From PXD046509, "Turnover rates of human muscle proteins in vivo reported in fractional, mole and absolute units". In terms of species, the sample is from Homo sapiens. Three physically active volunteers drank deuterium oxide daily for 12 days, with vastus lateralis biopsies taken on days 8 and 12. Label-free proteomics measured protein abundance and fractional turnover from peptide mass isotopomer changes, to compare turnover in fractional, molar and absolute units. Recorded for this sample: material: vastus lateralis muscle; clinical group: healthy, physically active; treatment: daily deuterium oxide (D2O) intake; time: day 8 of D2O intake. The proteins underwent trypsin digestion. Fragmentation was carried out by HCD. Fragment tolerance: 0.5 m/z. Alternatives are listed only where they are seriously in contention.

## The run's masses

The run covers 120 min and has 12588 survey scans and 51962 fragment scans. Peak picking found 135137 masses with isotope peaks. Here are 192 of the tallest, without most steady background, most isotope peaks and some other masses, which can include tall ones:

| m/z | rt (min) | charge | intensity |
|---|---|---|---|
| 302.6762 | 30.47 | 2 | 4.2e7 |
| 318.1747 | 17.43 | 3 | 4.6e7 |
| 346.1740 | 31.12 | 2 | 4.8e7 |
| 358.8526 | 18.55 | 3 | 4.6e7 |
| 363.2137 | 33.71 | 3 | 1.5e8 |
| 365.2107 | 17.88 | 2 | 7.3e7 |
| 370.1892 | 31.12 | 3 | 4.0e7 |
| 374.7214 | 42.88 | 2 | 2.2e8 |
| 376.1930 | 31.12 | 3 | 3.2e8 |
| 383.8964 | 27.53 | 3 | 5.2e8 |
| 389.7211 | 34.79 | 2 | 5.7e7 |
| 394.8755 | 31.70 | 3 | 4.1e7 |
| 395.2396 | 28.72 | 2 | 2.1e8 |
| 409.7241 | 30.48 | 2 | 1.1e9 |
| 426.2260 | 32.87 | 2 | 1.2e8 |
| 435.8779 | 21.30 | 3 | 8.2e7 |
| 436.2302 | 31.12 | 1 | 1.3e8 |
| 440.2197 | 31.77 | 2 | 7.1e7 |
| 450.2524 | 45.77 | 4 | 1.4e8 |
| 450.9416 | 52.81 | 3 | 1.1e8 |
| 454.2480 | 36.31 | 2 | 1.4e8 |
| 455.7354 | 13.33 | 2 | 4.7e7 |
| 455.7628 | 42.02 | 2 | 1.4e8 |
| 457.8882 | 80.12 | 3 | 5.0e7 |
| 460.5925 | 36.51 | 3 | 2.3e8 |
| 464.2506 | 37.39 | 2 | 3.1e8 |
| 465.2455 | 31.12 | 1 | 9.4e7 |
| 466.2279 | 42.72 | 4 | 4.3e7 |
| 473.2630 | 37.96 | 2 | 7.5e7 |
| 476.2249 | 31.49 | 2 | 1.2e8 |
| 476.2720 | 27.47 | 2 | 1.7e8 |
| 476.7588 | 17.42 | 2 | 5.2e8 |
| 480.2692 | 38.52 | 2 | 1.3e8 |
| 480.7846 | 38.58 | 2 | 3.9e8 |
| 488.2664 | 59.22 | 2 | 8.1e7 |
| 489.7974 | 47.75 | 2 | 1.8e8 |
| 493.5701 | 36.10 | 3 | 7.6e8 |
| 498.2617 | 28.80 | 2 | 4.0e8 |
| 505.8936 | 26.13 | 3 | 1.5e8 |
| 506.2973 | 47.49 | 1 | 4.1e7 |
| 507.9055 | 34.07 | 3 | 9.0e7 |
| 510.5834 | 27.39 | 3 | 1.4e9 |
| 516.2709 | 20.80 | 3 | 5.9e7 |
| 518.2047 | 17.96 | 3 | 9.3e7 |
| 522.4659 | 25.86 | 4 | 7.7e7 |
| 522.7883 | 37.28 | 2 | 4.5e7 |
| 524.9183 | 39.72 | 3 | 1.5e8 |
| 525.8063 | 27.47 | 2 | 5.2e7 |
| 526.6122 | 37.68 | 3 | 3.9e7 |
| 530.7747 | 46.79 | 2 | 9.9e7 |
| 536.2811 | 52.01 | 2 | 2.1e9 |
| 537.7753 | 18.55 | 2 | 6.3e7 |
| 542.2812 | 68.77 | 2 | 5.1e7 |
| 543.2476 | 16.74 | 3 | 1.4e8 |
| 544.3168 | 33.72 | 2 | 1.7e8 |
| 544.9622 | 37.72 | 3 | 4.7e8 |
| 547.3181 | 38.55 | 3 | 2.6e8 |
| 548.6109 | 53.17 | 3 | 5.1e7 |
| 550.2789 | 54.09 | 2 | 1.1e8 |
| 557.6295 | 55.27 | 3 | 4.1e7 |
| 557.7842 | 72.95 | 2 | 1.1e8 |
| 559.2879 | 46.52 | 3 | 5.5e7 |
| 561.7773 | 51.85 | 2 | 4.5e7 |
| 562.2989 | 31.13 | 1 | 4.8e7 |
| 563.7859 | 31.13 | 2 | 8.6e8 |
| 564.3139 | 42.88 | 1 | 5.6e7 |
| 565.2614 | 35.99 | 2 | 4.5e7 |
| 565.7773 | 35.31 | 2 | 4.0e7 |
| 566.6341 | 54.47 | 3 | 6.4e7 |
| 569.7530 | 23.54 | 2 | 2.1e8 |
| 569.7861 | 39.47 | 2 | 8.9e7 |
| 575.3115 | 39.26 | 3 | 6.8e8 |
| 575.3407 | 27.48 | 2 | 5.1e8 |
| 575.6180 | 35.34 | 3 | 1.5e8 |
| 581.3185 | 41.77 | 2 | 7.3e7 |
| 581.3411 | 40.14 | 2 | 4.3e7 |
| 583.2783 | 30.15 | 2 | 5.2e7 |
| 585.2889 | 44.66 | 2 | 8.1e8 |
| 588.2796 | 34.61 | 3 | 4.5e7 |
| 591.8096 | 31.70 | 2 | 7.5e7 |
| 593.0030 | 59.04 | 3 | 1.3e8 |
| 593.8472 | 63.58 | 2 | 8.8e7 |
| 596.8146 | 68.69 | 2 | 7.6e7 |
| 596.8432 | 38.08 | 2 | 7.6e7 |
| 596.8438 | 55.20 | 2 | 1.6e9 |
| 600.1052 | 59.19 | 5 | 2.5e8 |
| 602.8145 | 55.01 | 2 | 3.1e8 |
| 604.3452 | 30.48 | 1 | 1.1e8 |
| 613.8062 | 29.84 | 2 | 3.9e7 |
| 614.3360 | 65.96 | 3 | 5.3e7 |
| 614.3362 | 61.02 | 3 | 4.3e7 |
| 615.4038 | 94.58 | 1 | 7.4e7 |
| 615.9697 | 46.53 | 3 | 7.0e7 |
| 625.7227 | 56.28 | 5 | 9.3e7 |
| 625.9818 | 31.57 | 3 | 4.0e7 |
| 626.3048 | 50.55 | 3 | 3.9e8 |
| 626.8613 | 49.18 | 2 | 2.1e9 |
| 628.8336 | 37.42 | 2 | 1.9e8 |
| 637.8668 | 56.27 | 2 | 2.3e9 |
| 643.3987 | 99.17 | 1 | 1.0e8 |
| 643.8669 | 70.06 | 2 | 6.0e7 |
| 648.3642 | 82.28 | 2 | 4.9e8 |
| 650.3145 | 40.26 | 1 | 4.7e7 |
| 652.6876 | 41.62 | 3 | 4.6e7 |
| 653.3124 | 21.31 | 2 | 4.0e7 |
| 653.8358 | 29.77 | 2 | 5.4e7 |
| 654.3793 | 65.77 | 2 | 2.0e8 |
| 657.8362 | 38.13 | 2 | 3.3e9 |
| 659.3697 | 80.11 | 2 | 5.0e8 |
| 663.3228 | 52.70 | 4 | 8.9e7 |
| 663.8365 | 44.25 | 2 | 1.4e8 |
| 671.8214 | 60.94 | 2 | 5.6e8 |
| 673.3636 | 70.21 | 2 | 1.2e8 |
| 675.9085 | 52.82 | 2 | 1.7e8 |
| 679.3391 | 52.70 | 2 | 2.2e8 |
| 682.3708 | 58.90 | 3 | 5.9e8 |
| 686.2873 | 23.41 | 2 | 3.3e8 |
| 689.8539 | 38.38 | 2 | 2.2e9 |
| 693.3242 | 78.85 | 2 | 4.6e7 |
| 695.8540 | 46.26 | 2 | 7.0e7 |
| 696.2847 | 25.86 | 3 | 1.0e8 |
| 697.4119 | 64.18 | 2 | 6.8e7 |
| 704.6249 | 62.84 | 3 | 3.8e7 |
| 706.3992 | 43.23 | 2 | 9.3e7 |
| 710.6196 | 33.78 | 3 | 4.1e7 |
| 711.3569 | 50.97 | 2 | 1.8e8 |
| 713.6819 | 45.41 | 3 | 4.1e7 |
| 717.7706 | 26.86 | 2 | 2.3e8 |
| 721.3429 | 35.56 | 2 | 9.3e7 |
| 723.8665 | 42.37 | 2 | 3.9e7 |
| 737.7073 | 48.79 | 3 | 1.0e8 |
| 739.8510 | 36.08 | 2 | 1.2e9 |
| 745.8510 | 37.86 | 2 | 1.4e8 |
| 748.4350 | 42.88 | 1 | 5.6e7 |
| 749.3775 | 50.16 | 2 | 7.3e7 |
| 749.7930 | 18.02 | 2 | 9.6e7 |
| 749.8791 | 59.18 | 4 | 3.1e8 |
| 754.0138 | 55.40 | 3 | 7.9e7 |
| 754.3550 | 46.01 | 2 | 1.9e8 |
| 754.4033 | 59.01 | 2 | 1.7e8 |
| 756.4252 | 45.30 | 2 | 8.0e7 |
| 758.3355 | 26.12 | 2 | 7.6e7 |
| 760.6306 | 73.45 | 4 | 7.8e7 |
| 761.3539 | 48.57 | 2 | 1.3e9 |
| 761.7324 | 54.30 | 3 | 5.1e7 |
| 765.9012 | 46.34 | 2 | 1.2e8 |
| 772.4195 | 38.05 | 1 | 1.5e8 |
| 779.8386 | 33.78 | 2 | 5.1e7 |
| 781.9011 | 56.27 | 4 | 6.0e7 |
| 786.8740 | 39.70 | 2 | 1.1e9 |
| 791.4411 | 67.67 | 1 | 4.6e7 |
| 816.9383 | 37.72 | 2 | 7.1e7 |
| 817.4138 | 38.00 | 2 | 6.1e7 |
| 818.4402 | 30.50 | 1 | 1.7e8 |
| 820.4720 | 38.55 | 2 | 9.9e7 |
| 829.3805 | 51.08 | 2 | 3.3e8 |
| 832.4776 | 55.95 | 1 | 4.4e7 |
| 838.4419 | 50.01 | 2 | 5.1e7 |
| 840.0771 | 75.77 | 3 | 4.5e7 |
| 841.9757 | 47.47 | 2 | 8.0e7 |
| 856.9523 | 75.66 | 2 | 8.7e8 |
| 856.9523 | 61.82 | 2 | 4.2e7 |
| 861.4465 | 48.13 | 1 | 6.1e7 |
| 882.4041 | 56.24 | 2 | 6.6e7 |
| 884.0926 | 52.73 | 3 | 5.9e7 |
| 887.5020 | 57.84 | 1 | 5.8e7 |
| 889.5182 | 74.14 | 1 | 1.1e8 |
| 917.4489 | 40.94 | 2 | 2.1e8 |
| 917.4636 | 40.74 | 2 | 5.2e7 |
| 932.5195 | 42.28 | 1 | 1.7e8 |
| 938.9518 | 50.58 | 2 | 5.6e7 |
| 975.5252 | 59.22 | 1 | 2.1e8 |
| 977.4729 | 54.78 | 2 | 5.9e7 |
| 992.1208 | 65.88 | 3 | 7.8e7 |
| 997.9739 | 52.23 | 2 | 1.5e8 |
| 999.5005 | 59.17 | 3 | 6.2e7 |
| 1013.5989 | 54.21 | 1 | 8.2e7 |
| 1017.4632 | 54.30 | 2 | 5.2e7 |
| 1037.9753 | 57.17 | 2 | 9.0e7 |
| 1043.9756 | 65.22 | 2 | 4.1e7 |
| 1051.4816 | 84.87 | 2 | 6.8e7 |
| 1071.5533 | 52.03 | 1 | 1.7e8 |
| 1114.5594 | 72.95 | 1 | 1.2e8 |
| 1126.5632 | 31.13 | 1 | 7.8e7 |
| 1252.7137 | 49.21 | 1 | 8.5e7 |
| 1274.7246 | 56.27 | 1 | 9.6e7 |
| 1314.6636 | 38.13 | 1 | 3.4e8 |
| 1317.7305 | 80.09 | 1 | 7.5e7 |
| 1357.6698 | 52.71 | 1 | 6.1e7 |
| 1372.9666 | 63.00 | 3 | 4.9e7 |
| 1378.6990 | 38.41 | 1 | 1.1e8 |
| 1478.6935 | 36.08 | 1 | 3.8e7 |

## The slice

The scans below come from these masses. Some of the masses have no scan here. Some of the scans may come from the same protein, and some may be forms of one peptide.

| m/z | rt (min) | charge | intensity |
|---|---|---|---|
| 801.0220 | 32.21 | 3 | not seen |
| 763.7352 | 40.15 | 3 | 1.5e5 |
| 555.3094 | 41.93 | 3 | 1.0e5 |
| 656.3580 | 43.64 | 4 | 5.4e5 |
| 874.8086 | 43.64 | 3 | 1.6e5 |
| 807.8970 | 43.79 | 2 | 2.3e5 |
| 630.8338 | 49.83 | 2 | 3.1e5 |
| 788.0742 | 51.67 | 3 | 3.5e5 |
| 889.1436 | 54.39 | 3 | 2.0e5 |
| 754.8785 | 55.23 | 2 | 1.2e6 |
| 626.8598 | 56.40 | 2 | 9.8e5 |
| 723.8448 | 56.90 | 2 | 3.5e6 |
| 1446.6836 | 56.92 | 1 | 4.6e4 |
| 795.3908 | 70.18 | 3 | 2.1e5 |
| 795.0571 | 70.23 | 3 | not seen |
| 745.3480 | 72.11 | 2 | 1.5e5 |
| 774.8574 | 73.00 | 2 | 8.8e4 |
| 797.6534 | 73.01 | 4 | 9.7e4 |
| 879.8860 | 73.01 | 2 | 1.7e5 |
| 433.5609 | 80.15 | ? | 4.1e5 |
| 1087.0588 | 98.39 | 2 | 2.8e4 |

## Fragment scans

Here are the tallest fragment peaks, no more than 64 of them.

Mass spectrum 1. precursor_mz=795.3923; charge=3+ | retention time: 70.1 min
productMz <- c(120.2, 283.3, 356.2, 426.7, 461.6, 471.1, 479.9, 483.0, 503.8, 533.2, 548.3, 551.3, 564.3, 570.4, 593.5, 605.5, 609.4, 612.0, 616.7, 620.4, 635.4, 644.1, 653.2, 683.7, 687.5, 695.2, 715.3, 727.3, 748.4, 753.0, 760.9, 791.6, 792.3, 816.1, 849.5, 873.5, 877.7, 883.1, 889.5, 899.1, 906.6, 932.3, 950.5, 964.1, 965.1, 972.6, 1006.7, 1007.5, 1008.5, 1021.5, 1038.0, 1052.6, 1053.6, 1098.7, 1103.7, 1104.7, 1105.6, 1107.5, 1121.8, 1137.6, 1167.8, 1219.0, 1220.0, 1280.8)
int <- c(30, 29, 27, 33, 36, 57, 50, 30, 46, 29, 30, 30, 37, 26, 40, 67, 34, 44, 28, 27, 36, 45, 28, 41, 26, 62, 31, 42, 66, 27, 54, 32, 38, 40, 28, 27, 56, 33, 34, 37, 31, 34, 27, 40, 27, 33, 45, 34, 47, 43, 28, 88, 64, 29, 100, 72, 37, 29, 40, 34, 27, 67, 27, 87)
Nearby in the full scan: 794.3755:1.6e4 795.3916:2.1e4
Best match: IFDRNADGYIDPEELAEIFR isolated at M+1
Confidence: 0.99
Other contenders: none
Assigned peaks:
- imm(F), 120.2
- y(4), 564.3
- y(5), 635.4
- y(7), 877.7
- b(8), 889.5
- y(8), 1006.7
- b(9), 1052.6
- b(9) isotope, 1053.6
- y(9), 1103.7
- y(9) isotope, 1104.7
- b(11), 1280.8

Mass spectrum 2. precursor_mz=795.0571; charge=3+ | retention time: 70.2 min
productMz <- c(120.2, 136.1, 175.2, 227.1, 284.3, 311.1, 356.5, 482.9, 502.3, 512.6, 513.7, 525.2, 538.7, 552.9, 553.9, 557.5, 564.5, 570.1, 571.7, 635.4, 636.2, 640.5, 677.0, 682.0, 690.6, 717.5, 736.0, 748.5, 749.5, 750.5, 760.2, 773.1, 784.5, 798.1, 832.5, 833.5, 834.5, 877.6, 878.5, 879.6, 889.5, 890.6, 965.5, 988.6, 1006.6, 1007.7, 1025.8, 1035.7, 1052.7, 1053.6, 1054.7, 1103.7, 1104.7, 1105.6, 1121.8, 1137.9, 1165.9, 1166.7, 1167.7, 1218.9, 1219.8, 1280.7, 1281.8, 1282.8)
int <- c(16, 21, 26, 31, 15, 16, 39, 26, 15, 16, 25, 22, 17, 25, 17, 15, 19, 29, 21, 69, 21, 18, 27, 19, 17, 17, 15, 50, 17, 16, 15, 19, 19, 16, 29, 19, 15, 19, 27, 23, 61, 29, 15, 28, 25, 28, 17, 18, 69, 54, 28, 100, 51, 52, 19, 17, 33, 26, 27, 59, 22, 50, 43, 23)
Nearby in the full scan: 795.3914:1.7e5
Best match: IFDRNADGYIDPEELAEIFR
Confidence: 0.99
Other contenders: none
Assigned peaks:
- imm(F), 120.2
- imm(Y), 136.1
- y(1), 175.2
- y(4), 564.5
- y(5), 635.4
- y(5) isotope, 636.2
- b(6), 717.5
- y(6), 748.5
- y(6) isotope, 749.5
- b(7), 832.5
- b(7) isotope, 833.5
- y(7), 877.6
- b(8), 889.5
- b(8) isotope, 890.6
- y(8)-18, 988.6
- y(8), 1006.6
- b(9), 1052.7
- b(9) isotope, 1053.6
- y(9), 1103.7
- y(9) isotope, 1104.7
- y(10), 1218.9
- y(10) isotope, 1219.8
- b(11), 1280.7
- b(11) isotope, 1281.8

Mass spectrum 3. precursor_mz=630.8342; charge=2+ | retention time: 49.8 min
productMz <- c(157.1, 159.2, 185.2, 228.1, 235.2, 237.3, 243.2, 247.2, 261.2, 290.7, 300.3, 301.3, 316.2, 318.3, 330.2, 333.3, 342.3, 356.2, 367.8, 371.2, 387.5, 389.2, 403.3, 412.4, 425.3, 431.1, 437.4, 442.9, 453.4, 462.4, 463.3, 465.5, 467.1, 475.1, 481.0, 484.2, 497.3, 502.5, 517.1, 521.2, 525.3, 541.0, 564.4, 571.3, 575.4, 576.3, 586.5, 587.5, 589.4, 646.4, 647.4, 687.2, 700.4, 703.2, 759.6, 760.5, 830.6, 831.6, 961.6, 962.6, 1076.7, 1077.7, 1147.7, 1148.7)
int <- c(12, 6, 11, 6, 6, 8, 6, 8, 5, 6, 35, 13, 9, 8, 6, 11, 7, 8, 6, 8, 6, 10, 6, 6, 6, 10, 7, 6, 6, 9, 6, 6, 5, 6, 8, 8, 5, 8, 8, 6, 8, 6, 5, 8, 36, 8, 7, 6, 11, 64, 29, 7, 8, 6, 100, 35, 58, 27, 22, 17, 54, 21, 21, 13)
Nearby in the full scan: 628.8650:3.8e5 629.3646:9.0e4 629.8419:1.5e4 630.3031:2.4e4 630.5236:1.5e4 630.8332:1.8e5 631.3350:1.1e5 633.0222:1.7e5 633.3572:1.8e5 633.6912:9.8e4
Best match: LADMALALESAR
Confidence: 0.99
Other contenders: none
Assigned peaks:
- b(2), 185.2
- b(3), 300.3
- y(3)-17, 316.2
- y(3), 333.3
- a(4), 403.3
- y(4), 462.4
- b(5), 502.5
- y(5), 575.4
- y(5) isotope, 576.3
- y(6), 646.4
- y(6) isotope, 647.4
- y(7), 759.6
- y(7) isotope, 760.5
- y(8), 830.6
- y(8) isotope, 831.6
- y(9), 961.6
- y(9) isotope, 962.6
- y(10), 1076.7
- y(10) isotope, 1077.7
- y(11), 1147.7
- y(11) isotope, 1148.7

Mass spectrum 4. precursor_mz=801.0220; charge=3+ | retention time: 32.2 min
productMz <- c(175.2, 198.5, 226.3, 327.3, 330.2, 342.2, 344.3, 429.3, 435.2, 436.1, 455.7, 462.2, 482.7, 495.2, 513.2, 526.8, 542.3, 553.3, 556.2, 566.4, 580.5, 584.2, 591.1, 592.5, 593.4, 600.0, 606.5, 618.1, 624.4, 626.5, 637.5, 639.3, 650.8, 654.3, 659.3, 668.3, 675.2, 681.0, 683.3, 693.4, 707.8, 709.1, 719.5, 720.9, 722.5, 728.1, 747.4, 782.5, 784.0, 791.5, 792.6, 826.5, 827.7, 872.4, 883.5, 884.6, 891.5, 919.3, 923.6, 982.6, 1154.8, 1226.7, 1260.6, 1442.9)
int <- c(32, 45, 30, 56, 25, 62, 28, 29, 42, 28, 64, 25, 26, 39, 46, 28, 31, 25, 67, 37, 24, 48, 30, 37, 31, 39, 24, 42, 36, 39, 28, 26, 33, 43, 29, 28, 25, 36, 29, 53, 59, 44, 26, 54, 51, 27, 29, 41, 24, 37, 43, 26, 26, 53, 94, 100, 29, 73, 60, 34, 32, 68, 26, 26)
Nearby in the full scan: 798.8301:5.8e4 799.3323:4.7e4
Best match: QDDATGAGQDSEN(deam)EVSLVSGHQR
Confidence: 0.85
Other contenders: other (confidence 0.15)
Assigned peaks:
- y(1), 175.2
- b(7)^2, 330.2
- y(6)^2 or b(3)-17, 342.2
- b(5)-18, 513.2
- y(5), 584.2
- y(18)^3, 624.4
- b(7), 659.3
- y(6), 683.3
- y(16)^2, 872.4
- y(8), 883.5
- y(9), 982.6
- y(11), 1226.7
- y(13), 1442.9

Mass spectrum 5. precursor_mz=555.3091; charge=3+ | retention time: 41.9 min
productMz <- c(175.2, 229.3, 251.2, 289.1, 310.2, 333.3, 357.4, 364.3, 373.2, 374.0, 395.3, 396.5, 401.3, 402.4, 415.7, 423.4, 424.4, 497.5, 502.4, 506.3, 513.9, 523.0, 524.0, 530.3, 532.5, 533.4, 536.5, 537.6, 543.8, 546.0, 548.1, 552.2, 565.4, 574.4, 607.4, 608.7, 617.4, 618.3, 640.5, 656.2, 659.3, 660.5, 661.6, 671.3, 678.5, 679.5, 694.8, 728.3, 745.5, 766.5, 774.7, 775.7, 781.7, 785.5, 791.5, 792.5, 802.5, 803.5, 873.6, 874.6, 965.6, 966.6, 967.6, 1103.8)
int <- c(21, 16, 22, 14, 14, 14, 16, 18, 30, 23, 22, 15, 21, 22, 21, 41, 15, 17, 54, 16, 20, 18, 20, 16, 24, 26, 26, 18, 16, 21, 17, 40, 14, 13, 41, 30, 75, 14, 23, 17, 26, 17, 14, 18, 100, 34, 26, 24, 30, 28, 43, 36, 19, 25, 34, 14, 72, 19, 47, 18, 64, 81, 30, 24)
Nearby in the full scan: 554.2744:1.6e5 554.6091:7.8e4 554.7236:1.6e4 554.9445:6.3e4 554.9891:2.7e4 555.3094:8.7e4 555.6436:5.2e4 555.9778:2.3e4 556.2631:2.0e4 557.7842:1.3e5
Best match: TALHIAALAGQDEVVR
Confidence: 0.99
Other contenders: none
Assigned peaks:
- y(1), 175.2
- y(3) or y(6)^2, 373.2
- a(4), 395.3
- b(4), 423.4
- b(4) isotope, 424.4
- y(4), 502.4
- b(5), 536.5
- b(6), 607.4
- y(5), 617.4
- y(5) isotope, 618.3
- b(7), 678.5
- b(7) isotope, 679.5
- y(6), 745.5
- b(8), 791.5
- b(8) isotope, 792.5
- y(7), 802.5
- y(7) isotope, 803.5
- y(8), 873.6
- y(8) isotope, 874.6

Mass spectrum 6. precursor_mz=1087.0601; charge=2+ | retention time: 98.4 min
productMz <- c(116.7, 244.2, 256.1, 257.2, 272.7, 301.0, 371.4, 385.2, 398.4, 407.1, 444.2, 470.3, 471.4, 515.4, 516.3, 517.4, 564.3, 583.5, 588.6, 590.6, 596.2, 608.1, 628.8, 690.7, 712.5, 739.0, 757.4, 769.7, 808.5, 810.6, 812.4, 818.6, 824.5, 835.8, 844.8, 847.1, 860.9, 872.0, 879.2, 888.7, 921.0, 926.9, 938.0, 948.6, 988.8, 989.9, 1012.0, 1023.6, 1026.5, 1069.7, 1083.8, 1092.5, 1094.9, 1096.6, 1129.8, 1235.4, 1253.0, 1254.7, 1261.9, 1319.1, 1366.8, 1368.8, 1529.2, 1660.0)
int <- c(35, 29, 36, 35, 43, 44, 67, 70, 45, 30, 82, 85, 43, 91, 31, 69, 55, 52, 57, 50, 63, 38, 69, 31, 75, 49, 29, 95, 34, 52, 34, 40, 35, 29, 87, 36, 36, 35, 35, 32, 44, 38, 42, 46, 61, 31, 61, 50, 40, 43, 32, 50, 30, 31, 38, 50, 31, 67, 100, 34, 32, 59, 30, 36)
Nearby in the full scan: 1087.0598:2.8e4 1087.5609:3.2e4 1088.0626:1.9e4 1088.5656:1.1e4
Best match: (carb)-TLWAILDGTDQM(ox)WLPVVR
Confidence: 0.40
Other contenders: other (confidence 0.60)
Assigned peaks:
- b(3), 444.2
- y(4), 470.3
- b(4), 515.4
- b(4) isotope, 516.3
- y(5), 583.5
- y(6), 769.7
- b(10), 1129.8

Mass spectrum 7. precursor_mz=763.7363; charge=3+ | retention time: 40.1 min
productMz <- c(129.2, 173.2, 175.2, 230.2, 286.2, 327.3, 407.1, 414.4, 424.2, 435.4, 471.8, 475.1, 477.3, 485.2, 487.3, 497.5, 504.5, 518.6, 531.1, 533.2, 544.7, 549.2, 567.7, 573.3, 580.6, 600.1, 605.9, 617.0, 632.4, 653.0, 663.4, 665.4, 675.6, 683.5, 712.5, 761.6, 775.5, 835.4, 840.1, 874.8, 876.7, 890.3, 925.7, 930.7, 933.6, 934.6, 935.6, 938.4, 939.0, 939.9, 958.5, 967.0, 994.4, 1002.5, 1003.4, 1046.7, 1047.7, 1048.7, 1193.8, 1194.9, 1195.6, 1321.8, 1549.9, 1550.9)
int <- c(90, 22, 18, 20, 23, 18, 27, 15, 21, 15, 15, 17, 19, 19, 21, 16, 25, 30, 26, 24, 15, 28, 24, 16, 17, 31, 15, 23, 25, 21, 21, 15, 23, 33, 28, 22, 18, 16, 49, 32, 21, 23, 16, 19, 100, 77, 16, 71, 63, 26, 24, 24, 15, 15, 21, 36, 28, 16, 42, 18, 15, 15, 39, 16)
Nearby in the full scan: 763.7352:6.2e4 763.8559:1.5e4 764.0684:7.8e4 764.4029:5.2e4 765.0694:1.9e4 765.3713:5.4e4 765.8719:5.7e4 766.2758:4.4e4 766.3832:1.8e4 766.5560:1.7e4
Best match: (carb)-ELKPTKPMQFLGDEETVRK
Confidence: 0.80
Other contenders: other (confidence 0.20)
Assigned peaks:
- y(1)-18, 129.2
- b(1), 173.2
- b(2), 286.2
- b(3), 414.4
- b(8)^2 or y(12)^3, 485.2
- b(9)^2, 549.2
- y(5), 632.4
- y(6), 761.6
- y(13)^2, 775.5
- y(7), 876.7
- y(15)^2, 890.3
- y(8), 933.6
- y(8) isotope, 934.6
- y(16)^2, 938.4
- b(17)^2, 994.4
- y(9), 1046.7
- y(9) isotope, 1047.7
- y(10), 1193.8
- y(10) isotope, 1194.9
- y(11), 1321.8
- y(13), 1549.9
- y(13) isotope, 1550.9

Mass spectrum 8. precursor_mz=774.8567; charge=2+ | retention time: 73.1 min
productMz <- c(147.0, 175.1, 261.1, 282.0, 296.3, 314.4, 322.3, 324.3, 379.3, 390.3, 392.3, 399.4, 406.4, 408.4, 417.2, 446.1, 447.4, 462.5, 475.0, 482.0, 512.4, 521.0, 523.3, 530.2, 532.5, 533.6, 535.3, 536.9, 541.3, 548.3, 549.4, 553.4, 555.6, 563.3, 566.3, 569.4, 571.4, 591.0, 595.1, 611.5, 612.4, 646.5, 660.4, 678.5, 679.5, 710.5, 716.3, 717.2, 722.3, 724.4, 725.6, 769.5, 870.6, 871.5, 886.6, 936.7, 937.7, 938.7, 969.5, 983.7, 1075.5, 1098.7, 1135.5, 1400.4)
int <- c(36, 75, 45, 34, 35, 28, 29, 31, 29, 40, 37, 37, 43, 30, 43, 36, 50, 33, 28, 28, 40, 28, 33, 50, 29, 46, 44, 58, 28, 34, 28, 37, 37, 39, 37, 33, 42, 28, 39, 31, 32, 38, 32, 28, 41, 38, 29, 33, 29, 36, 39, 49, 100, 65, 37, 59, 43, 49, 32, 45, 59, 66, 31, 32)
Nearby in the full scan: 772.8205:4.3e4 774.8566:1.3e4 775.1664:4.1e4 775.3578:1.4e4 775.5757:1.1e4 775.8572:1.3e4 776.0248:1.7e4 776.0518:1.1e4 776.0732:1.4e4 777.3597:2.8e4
Best match: (carb)-MEFDIC(cam)YTSVLK
Confidence: 0.50
Other contenders: other (confidence 0.50)
Assigned peaks:
- b(1), 175.1
- b(4)-18, 548.3
- b(4), 566.3
- b(5), 679.5
- y(6), 710.5
- y(7), 870.6
- y(7) isotope, 871.5
- y(8), 983.7
- y(9), 1098.7

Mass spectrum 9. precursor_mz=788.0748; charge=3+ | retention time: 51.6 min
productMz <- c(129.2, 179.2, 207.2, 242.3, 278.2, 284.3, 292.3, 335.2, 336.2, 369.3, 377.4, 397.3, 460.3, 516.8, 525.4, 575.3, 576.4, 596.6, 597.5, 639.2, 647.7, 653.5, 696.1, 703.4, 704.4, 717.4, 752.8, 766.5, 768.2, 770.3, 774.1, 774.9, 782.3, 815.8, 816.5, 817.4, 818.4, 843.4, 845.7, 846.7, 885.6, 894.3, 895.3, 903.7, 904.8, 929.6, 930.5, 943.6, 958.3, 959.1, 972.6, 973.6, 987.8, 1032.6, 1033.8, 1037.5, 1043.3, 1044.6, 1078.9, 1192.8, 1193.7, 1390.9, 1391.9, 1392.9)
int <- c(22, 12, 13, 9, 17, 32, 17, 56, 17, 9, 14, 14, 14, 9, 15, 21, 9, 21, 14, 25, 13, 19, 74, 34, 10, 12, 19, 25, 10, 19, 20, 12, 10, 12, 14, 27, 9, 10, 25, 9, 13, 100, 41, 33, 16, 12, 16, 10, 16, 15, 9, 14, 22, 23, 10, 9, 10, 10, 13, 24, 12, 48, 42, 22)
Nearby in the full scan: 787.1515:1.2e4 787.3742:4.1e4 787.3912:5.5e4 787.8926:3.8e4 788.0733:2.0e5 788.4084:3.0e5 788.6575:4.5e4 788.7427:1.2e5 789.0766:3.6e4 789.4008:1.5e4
Best match: (carb)-YAGLKPGELPTC(cam)ESLKDTIAR
Confidence: 0.90
Other contenders: none
Assigned peaks:
- a(1), 179.2
- b(1), 207.2
- b(2), 278.2
- b(3), 335.2
- y(4), 460.3
- y(9)^2, 516.8
- y(5), 575.3
- y(11)^2, 647.7
- y(12)^2, 696.1
- y(6), 703.4
- y(6) isotope, 704.4
- y(13)^2, 752.8
- b(14)^2, 774.1
- parent-18^3, 782.3
- y(7), 816.5
- y(14)^2, 817.4
- y(15)^2, 845.7
- y(16)^2, 894.3
- y(8), 903.7
- y(8) isotope, 904.8
- y(17)^2, 958.3
- b(9), 972.6
- y(9), 1032.6
- y(9) isotope, 1033.8
- y(19)^2, 1043.3
- y(20)^2, 1078.9
- y(10), 1192.8
- y(10) isotope, 1193.7
- y(12), 1390.9
- y(12) isotope, 1391.9

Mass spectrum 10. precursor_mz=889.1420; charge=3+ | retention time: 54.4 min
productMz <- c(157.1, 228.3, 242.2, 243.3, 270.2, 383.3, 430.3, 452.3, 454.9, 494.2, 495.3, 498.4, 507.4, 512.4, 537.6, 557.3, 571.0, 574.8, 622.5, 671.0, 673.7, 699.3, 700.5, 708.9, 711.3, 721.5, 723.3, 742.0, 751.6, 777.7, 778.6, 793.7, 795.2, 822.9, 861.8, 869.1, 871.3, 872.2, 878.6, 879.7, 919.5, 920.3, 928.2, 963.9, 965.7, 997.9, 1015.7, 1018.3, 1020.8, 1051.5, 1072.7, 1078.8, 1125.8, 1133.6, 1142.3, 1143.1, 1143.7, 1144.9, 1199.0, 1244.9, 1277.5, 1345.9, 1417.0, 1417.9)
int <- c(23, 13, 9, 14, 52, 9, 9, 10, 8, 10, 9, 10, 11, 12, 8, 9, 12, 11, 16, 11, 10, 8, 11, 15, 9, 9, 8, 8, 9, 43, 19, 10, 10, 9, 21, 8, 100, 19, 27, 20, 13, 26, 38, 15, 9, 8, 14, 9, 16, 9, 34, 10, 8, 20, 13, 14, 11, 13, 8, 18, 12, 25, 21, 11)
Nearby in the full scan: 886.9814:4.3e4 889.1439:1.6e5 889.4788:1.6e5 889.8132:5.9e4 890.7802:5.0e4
Best match: (carb)-LLLENNANPNLATTAGHTPLHIAAR
Confidence: 0.70
Other contenders: other (confidence 0.30)
Assigned peaks:
- b(1) or y(1)-18, 157.1
- y(2)-18, 228.3
- a(2), 242.2
- b(2), 270.2
- b(3), 383.3
- y(4), 430.3
- b(4), 512.4
- y(13)^2, 673.7
- y(14)^2, 708.9
- y(7), 777.7
- y(7) isotope, 778.6
- y(16)^2, 822.9
- y(17)^2, 871.3
- y(8), 878.6
- y(18)^2, 928.2
- y(19)^2, 963.9
- y(9)-18, 997.9
- y(9), 1015.7
- y(20)^2, 1020.8
- y(10), 1072.7
- y(11)-18, 1125.8
- y(22)^2, 1142.3
- y(11), 1143.7
- y(23)^2, 1199.0
- y(12), 1244.9
- y(13), 1345.9
- y(14), 1417.0
- y(14) isotope, 1417.9

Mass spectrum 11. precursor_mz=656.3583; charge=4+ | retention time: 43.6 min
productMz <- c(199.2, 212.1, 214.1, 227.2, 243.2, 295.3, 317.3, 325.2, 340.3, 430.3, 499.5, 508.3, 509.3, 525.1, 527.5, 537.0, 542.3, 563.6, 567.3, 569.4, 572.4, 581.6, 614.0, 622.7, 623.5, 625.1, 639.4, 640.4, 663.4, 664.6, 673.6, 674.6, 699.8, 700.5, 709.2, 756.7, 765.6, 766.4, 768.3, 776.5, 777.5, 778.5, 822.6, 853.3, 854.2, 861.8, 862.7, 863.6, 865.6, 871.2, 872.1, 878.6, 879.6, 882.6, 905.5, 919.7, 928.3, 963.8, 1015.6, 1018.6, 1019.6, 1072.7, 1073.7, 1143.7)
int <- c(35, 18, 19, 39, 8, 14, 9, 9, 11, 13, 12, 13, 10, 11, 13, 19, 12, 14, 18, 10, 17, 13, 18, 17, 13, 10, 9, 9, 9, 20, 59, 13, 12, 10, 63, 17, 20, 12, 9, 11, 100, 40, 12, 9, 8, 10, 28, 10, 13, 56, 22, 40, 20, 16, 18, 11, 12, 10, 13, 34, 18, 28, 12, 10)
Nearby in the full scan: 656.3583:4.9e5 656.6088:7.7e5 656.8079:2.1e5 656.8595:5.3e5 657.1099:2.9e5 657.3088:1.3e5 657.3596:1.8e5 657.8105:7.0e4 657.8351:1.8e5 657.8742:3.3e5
Best match: LLLENNANPNLATTAGHTPLHIAAR
Confidence: 0.99
Other contenders: none
Assigned peaks:
- a(2), 199.2
- b(2), 227.2
- y(3), 317.3
- b(3), 340.3
- y(4), 430.3
- y(10)^2, 537.0
- y(5), 567.3
- y(11)^2, 572.4
- b(12)^2, 639.4
- y(13)^2, 673.6
- y(14)^2, 709.2
- y(15)^2, 765.6
- y(7), 777.5
- y(7) isotope, 778.5
- y(16)^2, 822.6
- y(17)^2, 871.2
- y(8), 878.6
- y(8) isotope, 879.6
- b(8), 882.6
- y(18)^2, 928.3
- y(19)^2, 963.8
- y(9), 1015.6
- y(10), 1072.7
- y(10) isotope, 1073.7
- y(11), 1143.7

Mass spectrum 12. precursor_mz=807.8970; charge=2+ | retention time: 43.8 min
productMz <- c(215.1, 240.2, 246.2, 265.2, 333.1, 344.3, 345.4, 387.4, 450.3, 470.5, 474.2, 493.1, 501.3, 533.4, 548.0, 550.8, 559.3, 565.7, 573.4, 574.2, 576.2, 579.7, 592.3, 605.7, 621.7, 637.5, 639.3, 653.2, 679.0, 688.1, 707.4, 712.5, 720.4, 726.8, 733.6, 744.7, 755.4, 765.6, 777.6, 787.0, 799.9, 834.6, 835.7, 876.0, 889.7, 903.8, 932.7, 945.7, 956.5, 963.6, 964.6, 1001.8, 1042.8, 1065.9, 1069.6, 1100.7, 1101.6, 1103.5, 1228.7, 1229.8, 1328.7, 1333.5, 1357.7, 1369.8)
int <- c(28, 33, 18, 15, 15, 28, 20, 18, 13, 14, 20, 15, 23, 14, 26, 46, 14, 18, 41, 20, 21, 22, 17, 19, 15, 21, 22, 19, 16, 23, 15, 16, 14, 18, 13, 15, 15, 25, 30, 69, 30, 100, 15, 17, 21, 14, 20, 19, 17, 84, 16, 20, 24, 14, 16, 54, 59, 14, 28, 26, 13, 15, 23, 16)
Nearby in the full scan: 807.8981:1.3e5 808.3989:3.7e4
Best match: (carb)-TLEQHENFVEVAR
Confidence: 0.85
Other contenders: other (confidence 0.15)
Assigned peaks:
- b(2)-18, 240.2
- y(2), 246.2
- y(3), 345.4
- b(3), 387.4
- y(9)^2, 550.8
- y(5), 573.4
- y(5) isotope, 574.2
- y(6), 720.4
- parent-17^2, 799.9
- y(7), 834.6
- y(7) isotope, 835.7
- y(8), 963.6
- y(8) isotope, 964.6
- y(9), 1100.7
- y(10), 1228.7
- y(10) isotope, 1229.8
- y(11), 1357.7
- b(11), 1369.8

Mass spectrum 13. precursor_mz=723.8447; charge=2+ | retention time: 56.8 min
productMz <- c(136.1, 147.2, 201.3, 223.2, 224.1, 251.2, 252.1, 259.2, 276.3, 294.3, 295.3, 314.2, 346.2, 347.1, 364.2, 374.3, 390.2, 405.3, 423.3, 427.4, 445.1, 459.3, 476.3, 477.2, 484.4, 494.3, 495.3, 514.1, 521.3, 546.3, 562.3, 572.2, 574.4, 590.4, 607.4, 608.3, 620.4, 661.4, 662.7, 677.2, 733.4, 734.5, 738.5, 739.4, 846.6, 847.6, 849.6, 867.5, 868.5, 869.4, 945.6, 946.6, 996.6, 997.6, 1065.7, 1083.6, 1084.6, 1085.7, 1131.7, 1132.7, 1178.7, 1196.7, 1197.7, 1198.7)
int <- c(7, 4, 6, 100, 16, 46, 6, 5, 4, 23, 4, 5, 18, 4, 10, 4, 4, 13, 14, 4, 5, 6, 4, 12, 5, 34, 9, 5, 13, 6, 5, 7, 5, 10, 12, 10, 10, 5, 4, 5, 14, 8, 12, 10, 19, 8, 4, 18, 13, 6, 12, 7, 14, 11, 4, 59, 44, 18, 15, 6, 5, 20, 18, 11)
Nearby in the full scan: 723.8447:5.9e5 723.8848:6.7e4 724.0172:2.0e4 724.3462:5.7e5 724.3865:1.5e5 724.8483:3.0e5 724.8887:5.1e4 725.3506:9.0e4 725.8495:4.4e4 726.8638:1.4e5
Best match: SYLSEEMIAEFK
Confidence: 0.99
Other contenders: none
Assigned peaks:
- imm(Y), 136.1
- y(1), 147.2
- a(2), 223.2
- b(2), 251.2
- y(2)-18, 276.3
- y(2), 294.3
- b(3)-18, 346.2
- b(3), 364.2
- y(3)-18, 405.3
- y(3), 423.3
- y(4)-18, 476.3
- y(4), 494.3
- y(4) isotope, 495.3
- b(5)-18, 562.3
- y(5)-17, 590.4
- y(5), 607.4
- y(6), 738.5
- y(7)-18, 849.6
- y(7), 867.5
- y(8), 996.6
- y(8) isotope, 997.6
- y(9)-18, 1065.7
- y(9), 1083.6
- y(9) isotope, 1084.6
- y(10)-18, 1178.7
- y(10), 1196.7
- y(10) isotope, 1197.7

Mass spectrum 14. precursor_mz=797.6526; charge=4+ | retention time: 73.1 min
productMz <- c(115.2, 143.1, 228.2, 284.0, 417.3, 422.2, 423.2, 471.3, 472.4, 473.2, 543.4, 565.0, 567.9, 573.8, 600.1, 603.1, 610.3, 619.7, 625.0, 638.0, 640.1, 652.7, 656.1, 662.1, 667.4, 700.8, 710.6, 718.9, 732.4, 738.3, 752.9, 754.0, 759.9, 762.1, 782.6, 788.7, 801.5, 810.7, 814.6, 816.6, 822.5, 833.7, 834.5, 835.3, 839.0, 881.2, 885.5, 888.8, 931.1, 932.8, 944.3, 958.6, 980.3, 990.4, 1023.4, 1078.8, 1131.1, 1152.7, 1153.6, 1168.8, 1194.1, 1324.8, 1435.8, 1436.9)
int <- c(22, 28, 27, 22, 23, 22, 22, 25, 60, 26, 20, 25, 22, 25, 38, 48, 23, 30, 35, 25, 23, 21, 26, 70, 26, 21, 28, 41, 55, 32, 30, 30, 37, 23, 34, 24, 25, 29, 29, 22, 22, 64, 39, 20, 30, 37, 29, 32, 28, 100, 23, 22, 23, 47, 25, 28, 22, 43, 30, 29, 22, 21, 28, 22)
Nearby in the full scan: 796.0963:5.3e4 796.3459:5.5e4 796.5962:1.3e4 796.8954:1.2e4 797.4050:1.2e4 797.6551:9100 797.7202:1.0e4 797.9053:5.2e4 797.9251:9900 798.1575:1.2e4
Best match: LAASEAATAISHQAIQILGGMGYVTEMPAER isolated at M+1
Confidence: 0.85
Other contenders: other (confidence 0.15)
Assigned peaks:
- a(3), 228.2
- y(7)^2, 417.3
- y(4) or b(5), 472.4
- b(6), 543.4
- y(5), 603.1
- b(14)^2, 662.1
- y(6), 732.4
- b(16)^2, 782.6
- y(22)^3, 801.5
- y(7), 833.7
- b(17)^2, 839.0
- y(8) or y(17)^2, 932.8
- a(11), 958.6
- y(10), 1152.7
- y(10) isotope, 1153.6
- b(24)-18^2, 1168.8
- b(15), 1435.8
- b(15) isotope, 1436.9

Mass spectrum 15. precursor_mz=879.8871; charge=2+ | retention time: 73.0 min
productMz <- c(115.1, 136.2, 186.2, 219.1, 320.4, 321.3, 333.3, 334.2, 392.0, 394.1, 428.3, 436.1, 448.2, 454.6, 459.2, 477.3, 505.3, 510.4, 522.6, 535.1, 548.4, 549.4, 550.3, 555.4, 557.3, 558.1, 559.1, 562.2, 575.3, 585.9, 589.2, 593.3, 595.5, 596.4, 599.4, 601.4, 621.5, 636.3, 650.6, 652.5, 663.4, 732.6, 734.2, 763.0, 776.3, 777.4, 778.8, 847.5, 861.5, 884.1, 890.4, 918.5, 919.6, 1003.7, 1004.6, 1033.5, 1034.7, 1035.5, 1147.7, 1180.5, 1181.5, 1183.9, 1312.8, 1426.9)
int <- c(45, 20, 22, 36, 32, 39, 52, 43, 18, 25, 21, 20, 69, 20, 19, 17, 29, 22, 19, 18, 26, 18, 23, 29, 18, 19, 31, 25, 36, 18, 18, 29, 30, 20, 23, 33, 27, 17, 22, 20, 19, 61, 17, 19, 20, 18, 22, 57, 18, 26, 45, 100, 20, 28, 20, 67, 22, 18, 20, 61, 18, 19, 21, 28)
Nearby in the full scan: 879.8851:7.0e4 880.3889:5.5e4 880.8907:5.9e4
Best match: (carb)-AAFDMFDADGGGDISVK
Confidence: 0.80
Other contenders: other (confidence 0.20)
Assigned peaks:
- b(1), 115.1
- b(2), 186.2
- y(3) or b(3), 333.3
- y(4)-18, 428.3
- b(4), 448.2
- y(6)-17, 601.4
- y(8), 732.6
- y(9), 847.5
- y(10), 918.5
- y(10) isotope, 919.6
- y(11), 1033.5
- y(12), 1180.5
- y(12) isotope, 1181.5

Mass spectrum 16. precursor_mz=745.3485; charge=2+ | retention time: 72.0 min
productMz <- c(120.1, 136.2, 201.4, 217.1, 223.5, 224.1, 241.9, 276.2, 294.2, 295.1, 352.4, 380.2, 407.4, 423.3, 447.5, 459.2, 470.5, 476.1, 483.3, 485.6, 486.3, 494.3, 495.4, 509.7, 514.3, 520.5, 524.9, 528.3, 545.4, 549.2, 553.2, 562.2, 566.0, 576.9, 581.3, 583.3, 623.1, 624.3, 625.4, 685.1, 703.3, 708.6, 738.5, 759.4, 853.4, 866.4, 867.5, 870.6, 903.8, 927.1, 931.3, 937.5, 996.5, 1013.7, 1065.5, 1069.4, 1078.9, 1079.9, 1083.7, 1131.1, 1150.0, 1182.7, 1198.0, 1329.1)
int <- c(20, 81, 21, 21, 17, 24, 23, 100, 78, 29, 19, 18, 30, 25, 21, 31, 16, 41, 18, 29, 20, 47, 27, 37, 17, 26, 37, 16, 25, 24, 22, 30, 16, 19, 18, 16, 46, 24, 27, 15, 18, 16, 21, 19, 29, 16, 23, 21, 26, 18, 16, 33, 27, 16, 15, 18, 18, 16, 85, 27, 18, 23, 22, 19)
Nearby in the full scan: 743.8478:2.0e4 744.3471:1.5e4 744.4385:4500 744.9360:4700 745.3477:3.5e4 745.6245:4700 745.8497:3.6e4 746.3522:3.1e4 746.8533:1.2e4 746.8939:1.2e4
Relative to scan 13, this peptide measures about 43.01 Da heavier. Recurring here: that scan's y(3), y(6), y(7), y(8) and y(9). Moved by the same mass: scan 13's b(3) to 407.4.
Best match: (carb)-SYLSEEMIAEFK
Confidence: 0.85
Other contenders: other (confidence 0.15)
Assigned peaks:
- imm(F), 120.1
- imm(Y), 136.2
- b(2)-18 or y(2)-18, 276.2
- b(2) or y(2), 294.2
- b(3), 407.4
- y(3), 423.3
- y(4) or b(4), 494.3
- y(6), 738.5
- y(7), 867.5
- y(8), 996.5
- y(9), 1083.7

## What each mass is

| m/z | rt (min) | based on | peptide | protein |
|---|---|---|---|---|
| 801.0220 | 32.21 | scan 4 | QDDATGAGQDSEN(deam)EVSLVSGHQR | ANK1 |
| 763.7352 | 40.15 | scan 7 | (carb)-ELKPTKPMQFLGDEETVRK (uncertain) | PGAM2, if the peptide is right |
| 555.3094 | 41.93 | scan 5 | TALHIAALAGQDEVVR | ANK1 |
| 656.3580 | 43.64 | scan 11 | LLLENNANPNLATTAGHTPLHIAAR | ANK1 |
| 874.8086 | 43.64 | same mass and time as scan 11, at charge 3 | LLLENNANPNLATTAGHTPLHIAAR | ANK1 |
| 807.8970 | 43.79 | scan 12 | (carb)-TLEQHENFVEVAR | ANK1 |
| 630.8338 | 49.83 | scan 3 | LADMALALESAR | ACADS |
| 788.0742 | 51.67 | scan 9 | (carb)-YAGLKPGELPTC(cam)ESLKDTIAR | PGAM2 |
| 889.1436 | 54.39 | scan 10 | (carb)-LLLENNANPNLATTAGHTPLHIAAR (uncertain) | ANK1, if the peptide is right |
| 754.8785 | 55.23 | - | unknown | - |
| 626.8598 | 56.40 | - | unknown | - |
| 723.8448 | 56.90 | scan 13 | SYLSEEMIAEFK | TNNC2 |
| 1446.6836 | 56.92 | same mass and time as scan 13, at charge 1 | SYLSEEMIAEFK | TNNC2 |
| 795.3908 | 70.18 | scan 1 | IFDRNADGYIDPEELAEIFR isolated at M+1 | TNNC2 |
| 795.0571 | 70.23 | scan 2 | IFDRNADGYIDPEELAEIFR | TNNC2 |
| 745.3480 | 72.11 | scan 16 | (carb)-SYLSEEMIAEFK | TNNC2 |
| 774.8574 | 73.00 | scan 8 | (carb)-MEFDIC(cam)YTSVLK (uncertain) | PGAM2, if the peptide is right |
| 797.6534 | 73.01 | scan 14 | LAASEAATAISHQAIQILGGMGYVTEMPAER isolated at M+1 | ACADS |
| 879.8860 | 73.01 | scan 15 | (carb)-AAFDMFDADGGGDISVK (uncertain) | TNNC2, if the peptide is right |
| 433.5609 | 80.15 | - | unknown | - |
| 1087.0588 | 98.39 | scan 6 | (carb)-TLWAILDGTDQM(ox)WLPVVR (only a guess) | PGAM2, if the peptide is right |

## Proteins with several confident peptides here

- Scans 1, 2, 13 and 16: 2 peptides of Troponin C, skeletal muscle (TNNC2, P02585). These scans cover residues 10-21 and 102-121 of its 160 residues. Scan 15 may belong here too.
- Scans 3 and 14: 2 peptides of Short-chain specific acyl-CoA dehydrogenase, mitochondrial (ACADS, P16219). These scans cover residues 314-325 and 350-380 of its 412 residues.
- Scans 4, 5, 11 and 12: 4 peptides of Ankyrin-1 (ANK1, P16157). These scans cover residues 80-95, 488-512, 1269-1281 and 1656-1678 of its 1881 residues. Scan 10 may belong here too.